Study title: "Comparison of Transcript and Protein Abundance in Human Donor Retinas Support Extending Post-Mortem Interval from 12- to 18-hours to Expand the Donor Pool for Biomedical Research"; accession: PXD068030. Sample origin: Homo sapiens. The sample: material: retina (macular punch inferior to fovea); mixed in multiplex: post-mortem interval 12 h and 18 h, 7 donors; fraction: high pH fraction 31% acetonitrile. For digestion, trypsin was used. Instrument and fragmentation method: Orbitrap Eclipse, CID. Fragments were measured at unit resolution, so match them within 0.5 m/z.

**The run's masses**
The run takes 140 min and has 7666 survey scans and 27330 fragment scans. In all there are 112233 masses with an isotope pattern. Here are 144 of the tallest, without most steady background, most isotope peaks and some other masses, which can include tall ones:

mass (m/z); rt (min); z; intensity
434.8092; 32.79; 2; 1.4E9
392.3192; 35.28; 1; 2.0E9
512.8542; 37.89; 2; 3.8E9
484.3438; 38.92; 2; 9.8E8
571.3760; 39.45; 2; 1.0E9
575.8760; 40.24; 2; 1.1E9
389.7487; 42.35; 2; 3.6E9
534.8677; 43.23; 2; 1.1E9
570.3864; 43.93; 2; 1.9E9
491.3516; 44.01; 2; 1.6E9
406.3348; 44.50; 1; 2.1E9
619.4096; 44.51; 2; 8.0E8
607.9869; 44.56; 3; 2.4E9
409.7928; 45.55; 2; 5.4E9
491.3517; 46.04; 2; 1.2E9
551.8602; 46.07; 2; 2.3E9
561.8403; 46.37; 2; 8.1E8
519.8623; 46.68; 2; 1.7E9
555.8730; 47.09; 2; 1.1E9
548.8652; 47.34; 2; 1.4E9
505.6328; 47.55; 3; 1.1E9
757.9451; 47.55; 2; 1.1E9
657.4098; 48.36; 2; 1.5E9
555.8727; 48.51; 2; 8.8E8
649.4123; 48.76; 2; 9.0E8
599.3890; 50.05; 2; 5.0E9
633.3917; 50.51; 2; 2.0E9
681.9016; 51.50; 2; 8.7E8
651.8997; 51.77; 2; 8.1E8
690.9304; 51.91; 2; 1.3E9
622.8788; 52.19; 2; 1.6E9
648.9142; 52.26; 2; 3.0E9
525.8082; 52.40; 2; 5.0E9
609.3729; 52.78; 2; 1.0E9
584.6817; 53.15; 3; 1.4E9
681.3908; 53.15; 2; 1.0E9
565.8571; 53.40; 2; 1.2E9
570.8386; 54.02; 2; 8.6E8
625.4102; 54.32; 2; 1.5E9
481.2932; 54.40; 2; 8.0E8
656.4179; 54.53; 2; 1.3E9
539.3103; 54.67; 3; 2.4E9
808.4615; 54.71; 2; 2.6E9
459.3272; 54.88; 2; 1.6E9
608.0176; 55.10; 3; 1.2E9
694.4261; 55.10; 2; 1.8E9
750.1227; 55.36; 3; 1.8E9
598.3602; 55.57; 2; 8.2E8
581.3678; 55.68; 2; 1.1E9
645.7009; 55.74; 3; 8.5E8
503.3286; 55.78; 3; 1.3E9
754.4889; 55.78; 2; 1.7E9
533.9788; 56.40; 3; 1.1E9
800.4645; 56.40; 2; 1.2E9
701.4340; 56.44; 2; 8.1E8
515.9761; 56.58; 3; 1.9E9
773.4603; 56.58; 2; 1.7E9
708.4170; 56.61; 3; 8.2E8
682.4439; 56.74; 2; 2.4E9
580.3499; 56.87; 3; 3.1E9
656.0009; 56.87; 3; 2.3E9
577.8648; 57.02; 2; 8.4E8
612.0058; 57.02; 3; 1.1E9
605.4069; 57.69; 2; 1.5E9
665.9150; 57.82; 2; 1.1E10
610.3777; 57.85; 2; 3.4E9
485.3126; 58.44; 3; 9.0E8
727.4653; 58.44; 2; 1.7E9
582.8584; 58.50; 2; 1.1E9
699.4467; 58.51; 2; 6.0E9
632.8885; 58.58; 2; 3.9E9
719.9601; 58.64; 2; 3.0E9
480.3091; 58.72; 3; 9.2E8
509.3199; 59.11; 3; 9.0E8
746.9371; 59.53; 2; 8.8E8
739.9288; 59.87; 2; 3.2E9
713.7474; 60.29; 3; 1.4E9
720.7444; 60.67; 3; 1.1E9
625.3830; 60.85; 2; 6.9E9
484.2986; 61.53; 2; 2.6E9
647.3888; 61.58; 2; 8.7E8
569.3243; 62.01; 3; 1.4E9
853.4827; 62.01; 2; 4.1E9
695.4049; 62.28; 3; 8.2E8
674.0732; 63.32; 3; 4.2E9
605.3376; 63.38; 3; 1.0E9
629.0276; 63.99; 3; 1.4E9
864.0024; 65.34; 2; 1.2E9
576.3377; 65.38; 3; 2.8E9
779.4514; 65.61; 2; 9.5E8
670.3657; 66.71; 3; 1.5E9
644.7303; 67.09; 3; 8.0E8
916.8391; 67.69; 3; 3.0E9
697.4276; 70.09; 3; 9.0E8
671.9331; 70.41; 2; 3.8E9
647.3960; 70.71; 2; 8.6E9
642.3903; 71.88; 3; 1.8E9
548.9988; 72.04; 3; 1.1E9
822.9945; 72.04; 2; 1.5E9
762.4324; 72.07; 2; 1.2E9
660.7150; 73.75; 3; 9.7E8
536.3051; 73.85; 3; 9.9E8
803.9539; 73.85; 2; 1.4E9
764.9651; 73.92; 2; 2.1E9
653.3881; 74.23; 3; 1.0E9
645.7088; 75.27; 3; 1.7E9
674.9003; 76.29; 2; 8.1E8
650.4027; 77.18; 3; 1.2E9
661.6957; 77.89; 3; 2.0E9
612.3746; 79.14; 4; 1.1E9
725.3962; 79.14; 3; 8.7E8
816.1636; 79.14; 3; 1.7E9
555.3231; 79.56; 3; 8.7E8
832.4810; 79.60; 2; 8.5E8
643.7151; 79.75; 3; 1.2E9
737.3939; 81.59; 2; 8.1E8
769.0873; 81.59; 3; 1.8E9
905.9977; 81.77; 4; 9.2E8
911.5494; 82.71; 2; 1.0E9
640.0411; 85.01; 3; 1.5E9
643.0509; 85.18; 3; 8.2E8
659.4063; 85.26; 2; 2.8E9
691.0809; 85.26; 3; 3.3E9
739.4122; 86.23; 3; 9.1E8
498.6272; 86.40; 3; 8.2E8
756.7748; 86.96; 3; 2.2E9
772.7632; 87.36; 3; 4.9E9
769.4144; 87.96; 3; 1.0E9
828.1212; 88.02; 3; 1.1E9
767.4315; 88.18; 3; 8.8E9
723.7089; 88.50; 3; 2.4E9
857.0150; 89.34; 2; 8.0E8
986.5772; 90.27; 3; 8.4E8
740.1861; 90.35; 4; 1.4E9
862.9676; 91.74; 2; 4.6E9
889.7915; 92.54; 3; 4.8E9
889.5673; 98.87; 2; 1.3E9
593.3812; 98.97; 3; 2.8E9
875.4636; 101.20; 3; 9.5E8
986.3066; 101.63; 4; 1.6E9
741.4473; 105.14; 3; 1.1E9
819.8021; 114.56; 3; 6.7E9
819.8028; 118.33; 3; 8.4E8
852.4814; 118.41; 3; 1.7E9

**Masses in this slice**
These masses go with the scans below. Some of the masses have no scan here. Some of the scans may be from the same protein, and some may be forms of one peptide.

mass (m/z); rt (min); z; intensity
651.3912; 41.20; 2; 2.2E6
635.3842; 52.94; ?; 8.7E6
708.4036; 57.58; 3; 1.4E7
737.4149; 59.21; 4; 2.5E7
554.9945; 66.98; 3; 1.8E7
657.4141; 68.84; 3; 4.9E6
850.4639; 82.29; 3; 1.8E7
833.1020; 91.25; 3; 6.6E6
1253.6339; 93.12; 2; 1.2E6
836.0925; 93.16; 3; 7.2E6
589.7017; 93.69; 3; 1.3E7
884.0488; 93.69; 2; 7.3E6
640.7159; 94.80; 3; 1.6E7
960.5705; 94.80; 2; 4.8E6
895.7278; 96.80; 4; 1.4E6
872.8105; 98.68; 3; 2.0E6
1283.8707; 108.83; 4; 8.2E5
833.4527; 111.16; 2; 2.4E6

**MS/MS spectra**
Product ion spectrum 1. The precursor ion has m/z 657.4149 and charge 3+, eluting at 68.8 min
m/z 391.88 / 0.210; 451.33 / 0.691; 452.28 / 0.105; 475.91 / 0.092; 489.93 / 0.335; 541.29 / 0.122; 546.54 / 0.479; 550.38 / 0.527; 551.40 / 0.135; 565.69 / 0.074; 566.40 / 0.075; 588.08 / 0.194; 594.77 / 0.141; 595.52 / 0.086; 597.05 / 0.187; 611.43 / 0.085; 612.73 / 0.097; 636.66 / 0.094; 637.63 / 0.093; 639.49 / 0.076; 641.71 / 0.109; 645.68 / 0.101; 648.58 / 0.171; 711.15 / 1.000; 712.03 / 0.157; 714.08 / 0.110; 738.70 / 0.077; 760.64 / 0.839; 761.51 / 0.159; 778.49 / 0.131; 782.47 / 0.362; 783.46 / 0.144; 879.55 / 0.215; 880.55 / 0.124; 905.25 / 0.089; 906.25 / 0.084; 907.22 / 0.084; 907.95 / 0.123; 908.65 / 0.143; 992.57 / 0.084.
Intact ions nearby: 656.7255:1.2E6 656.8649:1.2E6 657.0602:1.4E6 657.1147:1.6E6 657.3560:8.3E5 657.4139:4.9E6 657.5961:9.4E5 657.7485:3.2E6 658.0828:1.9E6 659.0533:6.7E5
Annotated peaks:
* 451.33 = y1 +K[TMTpro]
* 550.38 = y2 +V
* 778.49 = y4 +DL
* 992.57 = y6 +IT
* 594.77 = y8++ +PV
* 541.29 = b2 +[TMTpro]-VH
* 782.47 = b4 +IQ
* 391.88 = b4++
* 489.93 = b6++ +PV
* 597.05 = b8++ +IT
* 711.15 = b10++ +DL
* 760.64 = b11++ +V
* 588.08 = b8-H2O++
* 546.54 = y7++ or b7++
* 879.55 = y5 or b5
* 452.28 = y1 isotope
* 551.40 = y2 isotope
* 783.46 = b4 isotope
Best candidate: [TMTpro]-VHIQPVITDLVK[TMTpro] (99%)

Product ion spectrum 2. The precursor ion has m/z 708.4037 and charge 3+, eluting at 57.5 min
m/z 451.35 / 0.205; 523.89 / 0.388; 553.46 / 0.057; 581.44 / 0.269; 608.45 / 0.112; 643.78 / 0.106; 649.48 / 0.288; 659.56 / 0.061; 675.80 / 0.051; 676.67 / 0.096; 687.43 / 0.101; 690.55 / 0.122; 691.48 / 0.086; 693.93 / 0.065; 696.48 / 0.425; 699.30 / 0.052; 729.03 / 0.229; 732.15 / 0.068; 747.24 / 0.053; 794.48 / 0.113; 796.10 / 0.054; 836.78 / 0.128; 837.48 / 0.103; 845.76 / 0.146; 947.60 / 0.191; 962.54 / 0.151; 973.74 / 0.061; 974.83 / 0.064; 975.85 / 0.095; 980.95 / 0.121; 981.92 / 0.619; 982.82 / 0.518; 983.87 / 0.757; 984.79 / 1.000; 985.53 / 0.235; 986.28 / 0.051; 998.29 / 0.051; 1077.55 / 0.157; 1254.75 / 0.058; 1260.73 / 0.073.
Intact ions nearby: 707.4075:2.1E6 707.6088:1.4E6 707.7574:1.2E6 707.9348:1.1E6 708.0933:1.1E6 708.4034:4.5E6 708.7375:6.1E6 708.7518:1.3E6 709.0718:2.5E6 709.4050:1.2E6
Annotated peaks:
* 451.35 = y1 +K[TMTpro]
* 523.89 = y3++ +YK[TMTpro]
* 581.44 = y4++ +D
* 732.15 = y6++ +WD
* 845.76 = y8++ +LN
* 962.54 = b5
* 1077.55 = b6 +D
* 836.78 = b8++ or y8-H2O++
Best candidate: [TMTpro]-ELNWDDYK[TMTpro]K[TMTpro] (75%)

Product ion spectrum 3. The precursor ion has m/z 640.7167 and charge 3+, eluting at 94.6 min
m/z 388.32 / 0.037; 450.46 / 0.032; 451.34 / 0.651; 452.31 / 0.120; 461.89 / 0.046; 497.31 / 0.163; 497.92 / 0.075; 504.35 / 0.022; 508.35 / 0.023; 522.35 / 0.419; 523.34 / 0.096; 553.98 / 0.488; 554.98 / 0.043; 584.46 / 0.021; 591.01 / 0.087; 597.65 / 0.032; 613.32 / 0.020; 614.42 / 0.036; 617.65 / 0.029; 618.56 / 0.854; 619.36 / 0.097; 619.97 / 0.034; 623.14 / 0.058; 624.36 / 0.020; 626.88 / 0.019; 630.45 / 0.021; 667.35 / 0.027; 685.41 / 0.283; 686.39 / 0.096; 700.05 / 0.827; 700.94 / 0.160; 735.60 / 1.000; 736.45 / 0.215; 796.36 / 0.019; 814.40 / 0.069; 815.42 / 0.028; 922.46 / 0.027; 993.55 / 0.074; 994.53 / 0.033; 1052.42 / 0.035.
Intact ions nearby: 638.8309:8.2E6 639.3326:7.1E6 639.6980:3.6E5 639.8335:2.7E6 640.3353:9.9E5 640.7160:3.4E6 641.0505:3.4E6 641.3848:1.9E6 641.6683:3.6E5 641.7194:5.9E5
Annotated peaks:
* 451.34 = y1 +K[TMTpro]
* 522.35 = y2 +A
* 685.41 = y3 +Y
* 814.40 = y4 +E
* 630.45 = b3 +[TMTpro]-LLV
* 922.46 = b5 +YE
* 461.89 = b5++
* 993.55 = b6 +A
* 497.31 = b6++
* 553.98 = b7++ +L
* 618.56 = b8++ +E
* 700.05 = b9++ +Y
* 735.60 = b10++ +A
* 504.35 = y2-H2O
* 667.35 = y3-H2O
* 452.31 = y1 isotope
* 523.34 = y2 isotope
* 686.39 = y3 isotope
* 815.42 = y4 isotope
* 994.53 = b6 isotope
Best candidate: [TMTpro]-LLVYEALEYAK[TMTpro] (99%)

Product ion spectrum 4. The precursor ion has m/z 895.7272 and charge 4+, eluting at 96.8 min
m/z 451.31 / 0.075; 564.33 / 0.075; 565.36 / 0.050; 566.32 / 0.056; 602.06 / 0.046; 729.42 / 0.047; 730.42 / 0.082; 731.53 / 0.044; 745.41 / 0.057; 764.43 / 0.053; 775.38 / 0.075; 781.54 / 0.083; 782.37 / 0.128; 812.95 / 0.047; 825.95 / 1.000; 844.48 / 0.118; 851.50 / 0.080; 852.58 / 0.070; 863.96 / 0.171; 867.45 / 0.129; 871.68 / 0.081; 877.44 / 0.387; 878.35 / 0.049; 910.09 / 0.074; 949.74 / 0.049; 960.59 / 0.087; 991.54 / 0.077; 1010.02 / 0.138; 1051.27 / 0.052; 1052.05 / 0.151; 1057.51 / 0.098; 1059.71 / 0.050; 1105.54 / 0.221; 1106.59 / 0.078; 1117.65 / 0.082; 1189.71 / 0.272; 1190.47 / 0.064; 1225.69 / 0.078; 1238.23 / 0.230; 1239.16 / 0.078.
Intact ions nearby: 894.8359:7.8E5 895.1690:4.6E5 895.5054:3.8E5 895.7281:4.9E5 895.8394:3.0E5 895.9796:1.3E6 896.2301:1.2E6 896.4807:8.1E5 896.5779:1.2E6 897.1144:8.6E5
Annotated peaks:
* 812.95 = y16++
* 910.09 = y18++ +PP
* 960.59 = y19++ +T
* 1010.02 = y20++ +V
* 1189.71 = y23++ +PYV
* 1238.23 = y24++ +P
* 825.95 = y24+++
* 863.96 = y25+++ +N
* 745.41 = b4
* 844.48 = b5 +V
* 991.54 = b6 +F
* 1105.54 = b7 +N
* 781.54 = b11++
Best candidate: [TMTpro]-VDLLVFNPPYVVTPPQEVGSHGIEAAWAGGR (90%)

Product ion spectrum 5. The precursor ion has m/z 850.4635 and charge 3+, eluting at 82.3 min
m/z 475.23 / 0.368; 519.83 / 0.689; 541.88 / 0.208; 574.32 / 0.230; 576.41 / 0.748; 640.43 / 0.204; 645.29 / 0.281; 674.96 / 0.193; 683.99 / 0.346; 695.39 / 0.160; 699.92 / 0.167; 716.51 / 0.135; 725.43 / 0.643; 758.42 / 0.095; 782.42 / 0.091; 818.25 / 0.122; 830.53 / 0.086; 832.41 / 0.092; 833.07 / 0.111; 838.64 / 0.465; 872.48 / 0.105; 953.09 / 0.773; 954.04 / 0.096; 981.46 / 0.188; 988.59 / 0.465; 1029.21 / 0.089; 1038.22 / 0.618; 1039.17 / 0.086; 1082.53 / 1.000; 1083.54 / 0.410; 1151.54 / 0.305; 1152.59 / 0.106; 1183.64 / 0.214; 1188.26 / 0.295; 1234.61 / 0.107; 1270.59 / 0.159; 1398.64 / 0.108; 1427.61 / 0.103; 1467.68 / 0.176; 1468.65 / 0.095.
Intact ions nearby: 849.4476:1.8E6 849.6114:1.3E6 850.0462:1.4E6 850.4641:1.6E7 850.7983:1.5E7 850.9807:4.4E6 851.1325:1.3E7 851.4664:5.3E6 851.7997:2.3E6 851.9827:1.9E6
Annotated peaks:
* 475.23 = y3 +NWR
* 574.32 = y4 +V
* 645.29 = y5 +A
* 758.42 = y6 +L
* 872.48 = y7 +N
* 1082.53 = y9 +PL
* 541.88 = y9++
* 1183.64 = y10 +T
* 1270.59 = y11 +S
* 1398.64 = y12 +Q
* 699.92 = y12++
* 695.39 = b3 +[TMTpro]-YQV
* 782.42 = b4 +S
* 981.46 = b6 +AQ
* 519.83 = b7++ +G
* 1151.54 = b8 +I
* 576.41 = b8++
* 640.43 = b9++ +Q
* 683.99 = b10++ +S
* 1467.68 = b11 +T
* 953.09 = b15++
* 988.59 = b16++ +A
* 1038.22 = b17++ +V
* 1188.26 = b19++ +NW
* 674.96 = b10-H2O++
* 725.43 = b11-H2O++
* 830.53 = b13-H2O++
* 1029.21 = b17-H2O++
* 1083.54 = y9 isotope
* 1152.59 = b8 isotope
* 1468.65 = b11 isotope
Best candidate: [TMTpro]-YQVSAQGIQSTPLNLAVNWR (99%)

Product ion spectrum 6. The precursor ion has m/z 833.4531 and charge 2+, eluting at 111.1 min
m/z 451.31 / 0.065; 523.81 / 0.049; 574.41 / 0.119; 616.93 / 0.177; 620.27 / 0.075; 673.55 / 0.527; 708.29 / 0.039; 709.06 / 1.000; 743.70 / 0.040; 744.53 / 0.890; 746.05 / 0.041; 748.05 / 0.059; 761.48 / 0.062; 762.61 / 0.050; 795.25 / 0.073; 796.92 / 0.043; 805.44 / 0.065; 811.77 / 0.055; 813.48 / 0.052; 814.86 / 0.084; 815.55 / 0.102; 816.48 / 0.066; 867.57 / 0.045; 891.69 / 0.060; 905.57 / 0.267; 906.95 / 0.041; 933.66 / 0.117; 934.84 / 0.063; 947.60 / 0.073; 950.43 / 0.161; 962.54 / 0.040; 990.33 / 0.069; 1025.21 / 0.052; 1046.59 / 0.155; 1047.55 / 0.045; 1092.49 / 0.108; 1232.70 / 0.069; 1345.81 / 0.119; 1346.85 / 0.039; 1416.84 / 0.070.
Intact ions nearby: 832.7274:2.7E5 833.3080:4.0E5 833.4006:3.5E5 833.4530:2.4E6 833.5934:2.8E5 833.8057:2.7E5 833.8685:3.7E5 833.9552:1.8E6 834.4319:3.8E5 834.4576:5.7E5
Annotated peaks:
* 620.27 = y5
* 1092.49 = y9
* 574.41 = b3 +[TMTpro]-VAV
* 947.60 = b6 +PEF
* 1046.59 = b7 +V
* 1232.70 = b8 +W
* 1345.81 = b9 +L
* 1416.84 = b10 +A
* 1047.55 = b7 isotope
* 1346.85 = b9 isotope
Best candidate: [TMTpro]-VAVPEFVWLAAC[Carbamidomethyl] (90%)

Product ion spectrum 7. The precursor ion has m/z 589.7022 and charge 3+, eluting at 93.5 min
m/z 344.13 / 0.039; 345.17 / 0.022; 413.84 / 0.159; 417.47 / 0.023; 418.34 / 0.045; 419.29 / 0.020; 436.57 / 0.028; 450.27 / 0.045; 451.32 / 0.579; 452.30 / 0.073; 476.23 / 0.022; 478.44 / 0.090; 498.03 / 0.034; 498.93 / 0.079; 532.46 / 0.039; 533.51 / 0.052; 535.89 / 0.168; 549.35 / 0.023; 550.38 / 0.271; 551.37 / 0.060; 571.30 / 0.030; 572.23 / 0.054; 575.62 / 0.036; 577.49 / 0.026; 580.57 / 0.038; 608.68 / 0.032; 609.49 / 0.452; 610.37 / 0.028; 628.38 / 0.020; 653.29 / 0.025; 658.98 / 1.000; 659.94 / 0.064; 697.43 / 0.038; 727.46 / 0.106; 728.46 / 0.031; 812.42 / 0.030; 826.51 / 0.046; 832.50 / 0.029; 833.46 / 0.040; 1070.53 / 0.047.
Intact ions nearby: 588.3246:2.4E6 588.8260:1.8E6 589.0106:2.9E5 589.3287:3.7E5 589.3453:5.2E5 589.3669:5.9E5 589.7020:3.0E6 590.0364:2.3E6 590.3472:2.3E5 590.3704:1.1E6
Annotated peaks:
* 451.32 = y1 +K[TMTpro]
* 550.38 = y2 +V
* 697.43 = y3 +F
* 812.42 = y4 +D
* 418.34 = b1 +[TMTpro]-L
* 628.38 = b3 +PL
* 727.46 = b4 +V
* 826.51 = b5 +V
* 413.84 = b5++
* 478.44 = b6++ +E
* 1070.53 = b7 +D
* 535.89 = b7++
* 609.49 = b8++ +F
* 658.98 = b9++ +V
* 452.30 = y1 isotope
* 551.37 = y2 isotope
* 728.46 = b4 isotope
Best candidate: [TMTpro]-LPLVVEDFVK[TMTpro] (99%)

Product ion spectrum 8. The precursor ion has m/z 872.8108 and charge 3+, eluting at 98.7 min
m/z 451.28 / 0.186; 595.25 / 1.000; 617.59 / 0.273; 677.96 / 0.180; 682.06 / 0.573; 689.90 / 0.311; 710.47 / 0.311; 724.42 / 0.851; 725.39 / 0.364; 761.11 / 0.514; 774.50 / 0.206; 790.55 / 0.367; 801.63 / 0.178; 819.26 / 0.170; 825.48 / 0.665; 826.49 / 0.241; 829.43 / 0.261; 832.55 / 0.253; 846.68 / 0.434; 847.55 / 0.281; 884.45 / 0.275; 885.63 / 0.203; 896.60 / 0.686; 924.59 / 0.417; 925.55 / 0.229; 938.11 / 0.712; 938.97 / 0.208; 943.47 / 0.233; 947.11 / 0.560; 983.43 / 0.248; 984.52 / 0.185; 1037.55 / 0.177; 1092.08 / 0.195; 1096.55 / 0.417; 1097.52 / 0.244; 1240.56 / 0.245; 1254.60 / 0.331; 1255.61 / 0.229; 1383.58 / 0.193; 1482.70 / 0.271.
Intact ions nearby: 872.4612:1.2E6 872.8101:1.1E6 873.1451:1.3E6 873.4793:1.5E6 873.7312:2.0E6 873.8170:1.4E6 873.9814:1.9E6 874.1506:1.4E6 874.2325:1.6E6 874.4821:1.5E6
Annotated peaks:
* 724.42 = y6
* 825.48 = y7 +T
* 1037.55 = y9 +LV
* 1254.60 = y11 +GC[Carbamidomethyl]
* 1383.58 = y12 +E
* 761.11 = y13++ +H
* 884.45 = b5
* 983.43 = b6 +V
* 1096.55 = b7 +I
* 617.59 = b8++ +H
* 682.06 = b9++ +E
* 710.47 = b10++ +G
* 790.55 = b11++ +C[Carbamidomethyl]
* 846.68 = b12++ +L
* 896.60 = b13++ +V
* 947.11 = b14++ +T
* 938.11 = b14-H2O++
* 924.59 = y8 or y16++
* 725.39 = y6 isotope
* 826.49 = y7 isotope
* 984.52 = b6 isotope
* 1097.52 = b7 isotope
* 1255.61 = y11 isotope
Best candidate: [TMTpro]-AFVFDVIHEGC[Carbamidomethyl]LVTPPELLR (99%)

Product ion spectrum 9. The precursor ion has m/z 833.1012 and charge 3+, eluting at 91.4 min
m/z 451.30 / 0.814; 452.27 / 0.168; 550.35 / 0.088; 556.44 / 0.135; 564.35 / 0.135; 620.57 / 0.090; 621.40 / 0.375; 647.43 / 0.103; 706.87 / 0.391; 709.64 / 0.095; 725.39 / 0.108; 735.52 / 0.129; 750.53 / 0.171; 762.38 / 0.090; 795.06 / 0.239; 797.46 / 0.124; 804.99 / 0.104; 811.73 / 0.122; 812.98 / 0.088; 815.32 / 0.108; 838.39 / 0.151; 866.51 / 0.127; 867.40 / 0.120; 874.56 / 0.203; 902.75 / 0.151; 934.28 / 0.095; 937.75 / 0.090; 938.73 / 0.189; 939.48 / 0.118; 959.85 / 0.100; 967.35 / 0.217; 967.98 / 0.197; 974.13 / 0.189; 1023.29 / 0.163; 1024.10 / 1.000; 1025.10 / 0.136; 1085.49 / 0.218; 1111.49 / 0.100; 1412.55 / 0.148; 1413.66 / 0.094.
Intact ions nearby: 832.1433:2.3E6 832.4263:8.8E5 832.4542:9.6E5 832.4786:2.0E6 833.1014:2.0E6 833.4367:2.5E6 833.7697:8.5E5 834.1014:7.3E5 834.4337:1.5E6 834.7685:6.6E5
Annotated peaks:
* 451.30 = y1 +K[TMTpro]
* 564.35 = y2 +I
* 621.40 = y3 +G
* 1085.49 = y7
* 725.39 = b3 +[TMTpro]-WYA
* 838.39 = b4 +I
* 1111.49 = b6 +C[Carbamidomethyl]L
* 556.44 = b6++
* 1412.55 = b9 +SDV
* 706.87 = b9++
* 735.52 = b10++ +G
* 874.56 = b12++ +DY
* 967.35 = b14++ +EG
* 1024.10 = b15++ +I
* 750.53 = y11++ or y4
* 452.27 = y1 isotope
* 1413.66 = b9 isotope
Best candidate: [TMTpro]-WYAIC[Carbamidomethyl]LSDVGDYEGIK[TMTpro] (99%)

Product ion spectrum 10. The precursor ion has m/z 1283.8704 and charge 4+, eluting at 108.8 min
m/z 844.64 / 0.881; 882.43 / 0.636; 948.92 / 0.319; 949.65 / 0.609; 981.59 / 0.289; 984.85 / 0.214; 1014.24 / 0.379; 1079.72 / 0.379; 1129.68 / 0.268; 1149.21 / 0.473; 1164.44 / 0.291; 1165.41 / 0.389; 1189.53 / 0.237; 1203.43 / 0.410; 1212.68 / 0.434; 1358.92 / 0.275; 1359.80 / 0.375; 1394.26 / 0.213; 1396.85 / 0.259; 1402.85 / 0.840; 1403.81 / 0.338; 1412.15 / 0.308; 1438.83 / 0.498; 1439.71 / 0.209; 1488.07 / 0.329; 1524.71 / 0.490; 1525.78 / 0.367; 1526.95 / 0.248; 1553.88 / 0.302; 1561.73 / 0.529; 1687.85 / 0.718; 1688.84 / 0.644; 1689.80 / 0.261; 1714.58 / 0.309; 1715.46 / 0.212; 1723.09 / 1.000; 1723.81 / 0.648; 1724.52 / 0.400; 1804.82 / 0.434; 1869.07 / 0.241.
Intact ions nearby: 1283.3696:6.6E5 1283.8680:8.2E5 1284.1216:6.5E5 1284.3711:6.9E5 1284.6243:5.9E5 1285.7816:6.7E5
Annotated peaks:
* 882.43 = y4
* 981.59 = y5 +V
* 1165.41 = y7 +AL
* 984.85 = y15++
* 1358.92 = y21++
* 1402.85 = y22++ +S
* 1488.07 = y24++ +VA
* 1723.09 = y28++
* 1149.21 = y28+++
* 1804.82 = y29++ +Y
* 1203.43 = y29+++
* 1396.85 = b9
* 1524.71 = b10 +Q
* 1687.85 = b11 +Y
* 1164.44 = b17++
* 1525.78 = b10 isotope
* 1688.84 = b11 isotope
Best candidate: [TMTpro]-VVTC[Carbamidomethyl]MDWSLQYPELMVASYNNNEDAPHEPDGVALVWNMK[TMTpro] as its M+1 isotope (45%); alternatively [TMTpro]-VVTC[Carbamidomethyl]MDWSLQYPELMVASYNN[Deamidated]NEDAPHEPDGVALVWNMK[TMTpro] (15%); alternatively [TMTpro]-VVTC[Carbamidomethyl]MDWSLQYPELMVASYN[Deamidated]NNEDAPHEPDGVALVWNMK[TMTpro] (15%); alternatively [TMTpro]-VVTC[Carbamidomethyl]MDWSLQYPELMVASYNNN[Deamidated]EDAPHEPDGVALVWNMK[TMTpro] (10%)

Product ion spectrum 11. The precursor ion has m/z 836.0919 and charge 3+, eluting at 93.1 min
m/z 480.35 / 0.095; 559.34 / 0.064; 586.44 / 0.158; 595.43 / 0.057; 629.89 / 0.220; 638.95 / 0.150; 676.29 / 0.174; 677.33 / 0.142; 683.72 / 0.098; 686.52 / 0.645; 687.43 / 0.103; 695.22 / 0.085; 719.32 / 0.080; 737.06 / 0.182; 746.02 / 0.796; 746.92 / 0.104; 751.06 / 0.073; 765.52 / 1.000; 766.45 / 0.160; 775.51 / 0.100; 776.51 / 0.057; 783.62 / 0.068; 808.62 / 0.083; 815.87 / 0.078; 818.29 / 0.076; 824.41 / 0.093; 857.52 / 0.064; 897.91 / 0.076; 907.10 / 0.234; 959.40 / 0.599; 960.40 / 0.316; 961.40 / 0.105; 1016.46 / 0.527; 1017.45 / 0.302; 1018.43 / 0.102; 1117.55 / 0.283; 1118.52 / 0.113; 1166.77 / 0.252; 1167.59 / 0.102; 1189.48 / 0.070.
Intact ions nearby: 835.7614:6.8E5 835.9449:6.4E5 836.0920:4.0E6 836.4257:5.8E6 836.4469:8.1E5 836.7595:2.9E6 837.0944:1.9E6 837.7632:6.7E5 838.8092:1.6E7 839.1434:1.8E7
Annotated peaks:
* 676.29 = y5
* 959.40 = y8 +PSV
* 480.35 = y8++
* 1016.46 = y9 +G
* 1117.55 = y10 +T
* 559.34 = y10++
* 824.41 = b4
* 1189.48 = b7 +DSY
* 595.43 = b7++
* 638.95 = b8++ +S
* 695.22 = b9++ +L
* 746.02 = b10++ +T
* 1166.77 = b18++
* 686.52 = b9-H2O++
* 737.06 = b10-H2O++
* 765.52 = b11-H2O++
* 857.52 = b13-H2O++
* 775.51 = y6 or y14-H2O++
* 907.10 = b14-H2O++ or y16-NH3++
* 960.40 = y8 isotope
* 1017.45 = y9 isotope
* 1118.52 = y10 isotope
Best candidate: [TMTpro]-SWVFDSYSLTGPSVC[Carbamidomethyl]ELVR (90%)

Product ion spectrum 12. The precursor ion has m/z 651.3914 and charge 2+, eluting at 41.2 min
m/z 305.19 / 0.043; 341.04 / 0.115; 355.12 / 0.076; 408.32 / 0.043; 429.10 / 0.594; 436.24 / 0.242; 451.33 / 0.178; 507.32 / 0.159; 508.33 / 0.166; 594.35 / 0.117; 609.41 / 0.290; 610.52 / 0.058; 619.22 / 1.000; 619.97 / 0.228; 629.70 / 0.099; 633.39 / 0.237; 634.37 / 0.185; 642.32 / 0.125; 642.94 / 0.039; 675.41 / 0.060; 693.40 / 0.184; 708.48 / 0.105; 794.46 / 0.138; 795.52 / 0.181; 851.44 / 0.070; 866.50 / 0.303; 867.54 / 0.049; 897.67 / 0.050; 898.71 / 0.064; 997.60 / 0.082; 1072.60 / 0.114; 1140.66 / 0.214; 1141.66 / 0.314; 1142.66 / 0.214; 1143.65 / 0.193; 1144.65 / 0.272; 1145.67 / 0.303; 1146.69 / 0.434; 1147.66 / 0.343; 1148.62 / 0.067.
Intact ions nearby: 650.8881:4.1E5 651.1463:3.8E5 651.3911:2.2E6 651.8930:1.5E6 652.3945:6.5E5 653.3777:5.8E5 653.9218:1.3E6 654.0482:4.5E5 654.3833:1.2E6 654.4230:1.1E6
Annotated peaks:
* 451.33 = y1 +K[TMTpro]
* 508.33 = y2 +G
* 609.41 = y3 +T
* 708.48 = y4 +V
* 795.52 = y5 +S
* 866.50 = y6 +A
* 436.24 = b1 +[TMTpro]-M
* 507.32 = b2 +A
* 594.35 = b3 +S
* 693.40 = b4 +V
* 794.46 = b5 +T
* 851.44 = b6 +G
* 675.41 = b4-H2O
* 408.32 = a1
* 642.32 = parent-H2O++
* 610.52 = y3 isotope
* 867.54 = y6 isotope
Best candidate: [TMTpro]-MASVTGK[TMTpro] (99%)

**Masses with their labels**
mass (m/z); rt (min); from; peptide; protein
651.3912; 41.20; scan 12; [TMTpro]-MASVTGK[TMTpro]; GPD2
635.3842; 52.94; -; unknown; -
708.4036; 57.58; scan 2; [TMTpro]-ELNWDDYK[TMTpro]K[TMTpro] (uncertain); GPD2, if the peptide is right
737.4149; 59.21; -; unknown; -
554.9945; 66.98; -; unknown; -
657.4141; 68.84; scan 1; [TMTpro]-VHIQPVITDLVK[TMTpro]; HEMK2
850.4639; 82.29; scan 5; [TMTpro]-YQVSAQGIQSTPLNLAVNWR; SGIP1
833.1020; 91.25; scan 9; [TMTpro]-WYAIC[Carbamidomethyl]LSDVGDYEGIK[TMTpro]; RMDN1
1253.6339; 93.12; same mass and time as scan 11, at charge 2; [TMTpro]-SWVFDSYSLTGPSVC[Carbamidomethyl]ELVR; GATD1
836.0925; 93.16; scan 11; [TMTpro]-SWVFDSYSLTGPSVC[Carbamidomethyl]ELVR; GATD1
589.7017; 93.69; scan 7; [TMTpro]-LPLVVEDFVK[TMTpro]; GATD1
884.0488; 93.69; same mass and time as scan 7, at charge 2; [TMTpro]-LPLVVEDFVK[TMTpro]; GATD1
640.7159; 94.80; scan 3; [TMTpro]-LLVYEALEYAK[TMTpro]; RMDN1
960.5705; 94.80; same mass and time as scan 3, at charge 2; [TMTpro]-LLVYEALEYAK[TMTpro]; RMDN1
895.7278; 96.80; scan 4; [TMTpro]-VDLLVFNPPYVVTPPQEVGSHGIEAAWAGGR; HEMK2
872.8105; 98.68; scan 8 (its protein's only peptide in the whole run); [TMTpro]-AFVFDVIHEGC[Carbamidomethyl]LVTPPELLR; CROT (rests on one peptide)
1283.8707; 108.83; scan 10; [TMTpro]-VVTC[Carbamidomethyl]MDWSLQYPELMVASYNNNEDAPHEPDGVALVWNMK[TMTpro] as its M+1 isotope (modification uncertain); DYNC1I1
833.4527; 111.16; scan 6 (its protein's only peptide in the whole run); [TMTpro]-VAVPEFVWLAAC[Carbamidomethyl]; ENDOD1 (rests on one peptide)

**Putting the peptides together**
- Scans 1 and 4: 2 peptides of Methyltransferase HEMK2 (HEMK2, Q9Y5N5). These scans cover residues 95-106 and 116-146 of its 214 residues.
- Scans 3 and 9: 2 peptides of Regulator of microtubule dynamics protein 1 (RMDN1, Q96DB5). These scans cover residues 141-151 and 166-181 of its 314 residues.
- Scans 7 and 11: 2 peptides of Glutamine amidotransferase-like class 1 domain-containing protein 1 (GATD1, Q8NB37). These scans cover residues 140-158 and 165-174 of its 220 residues.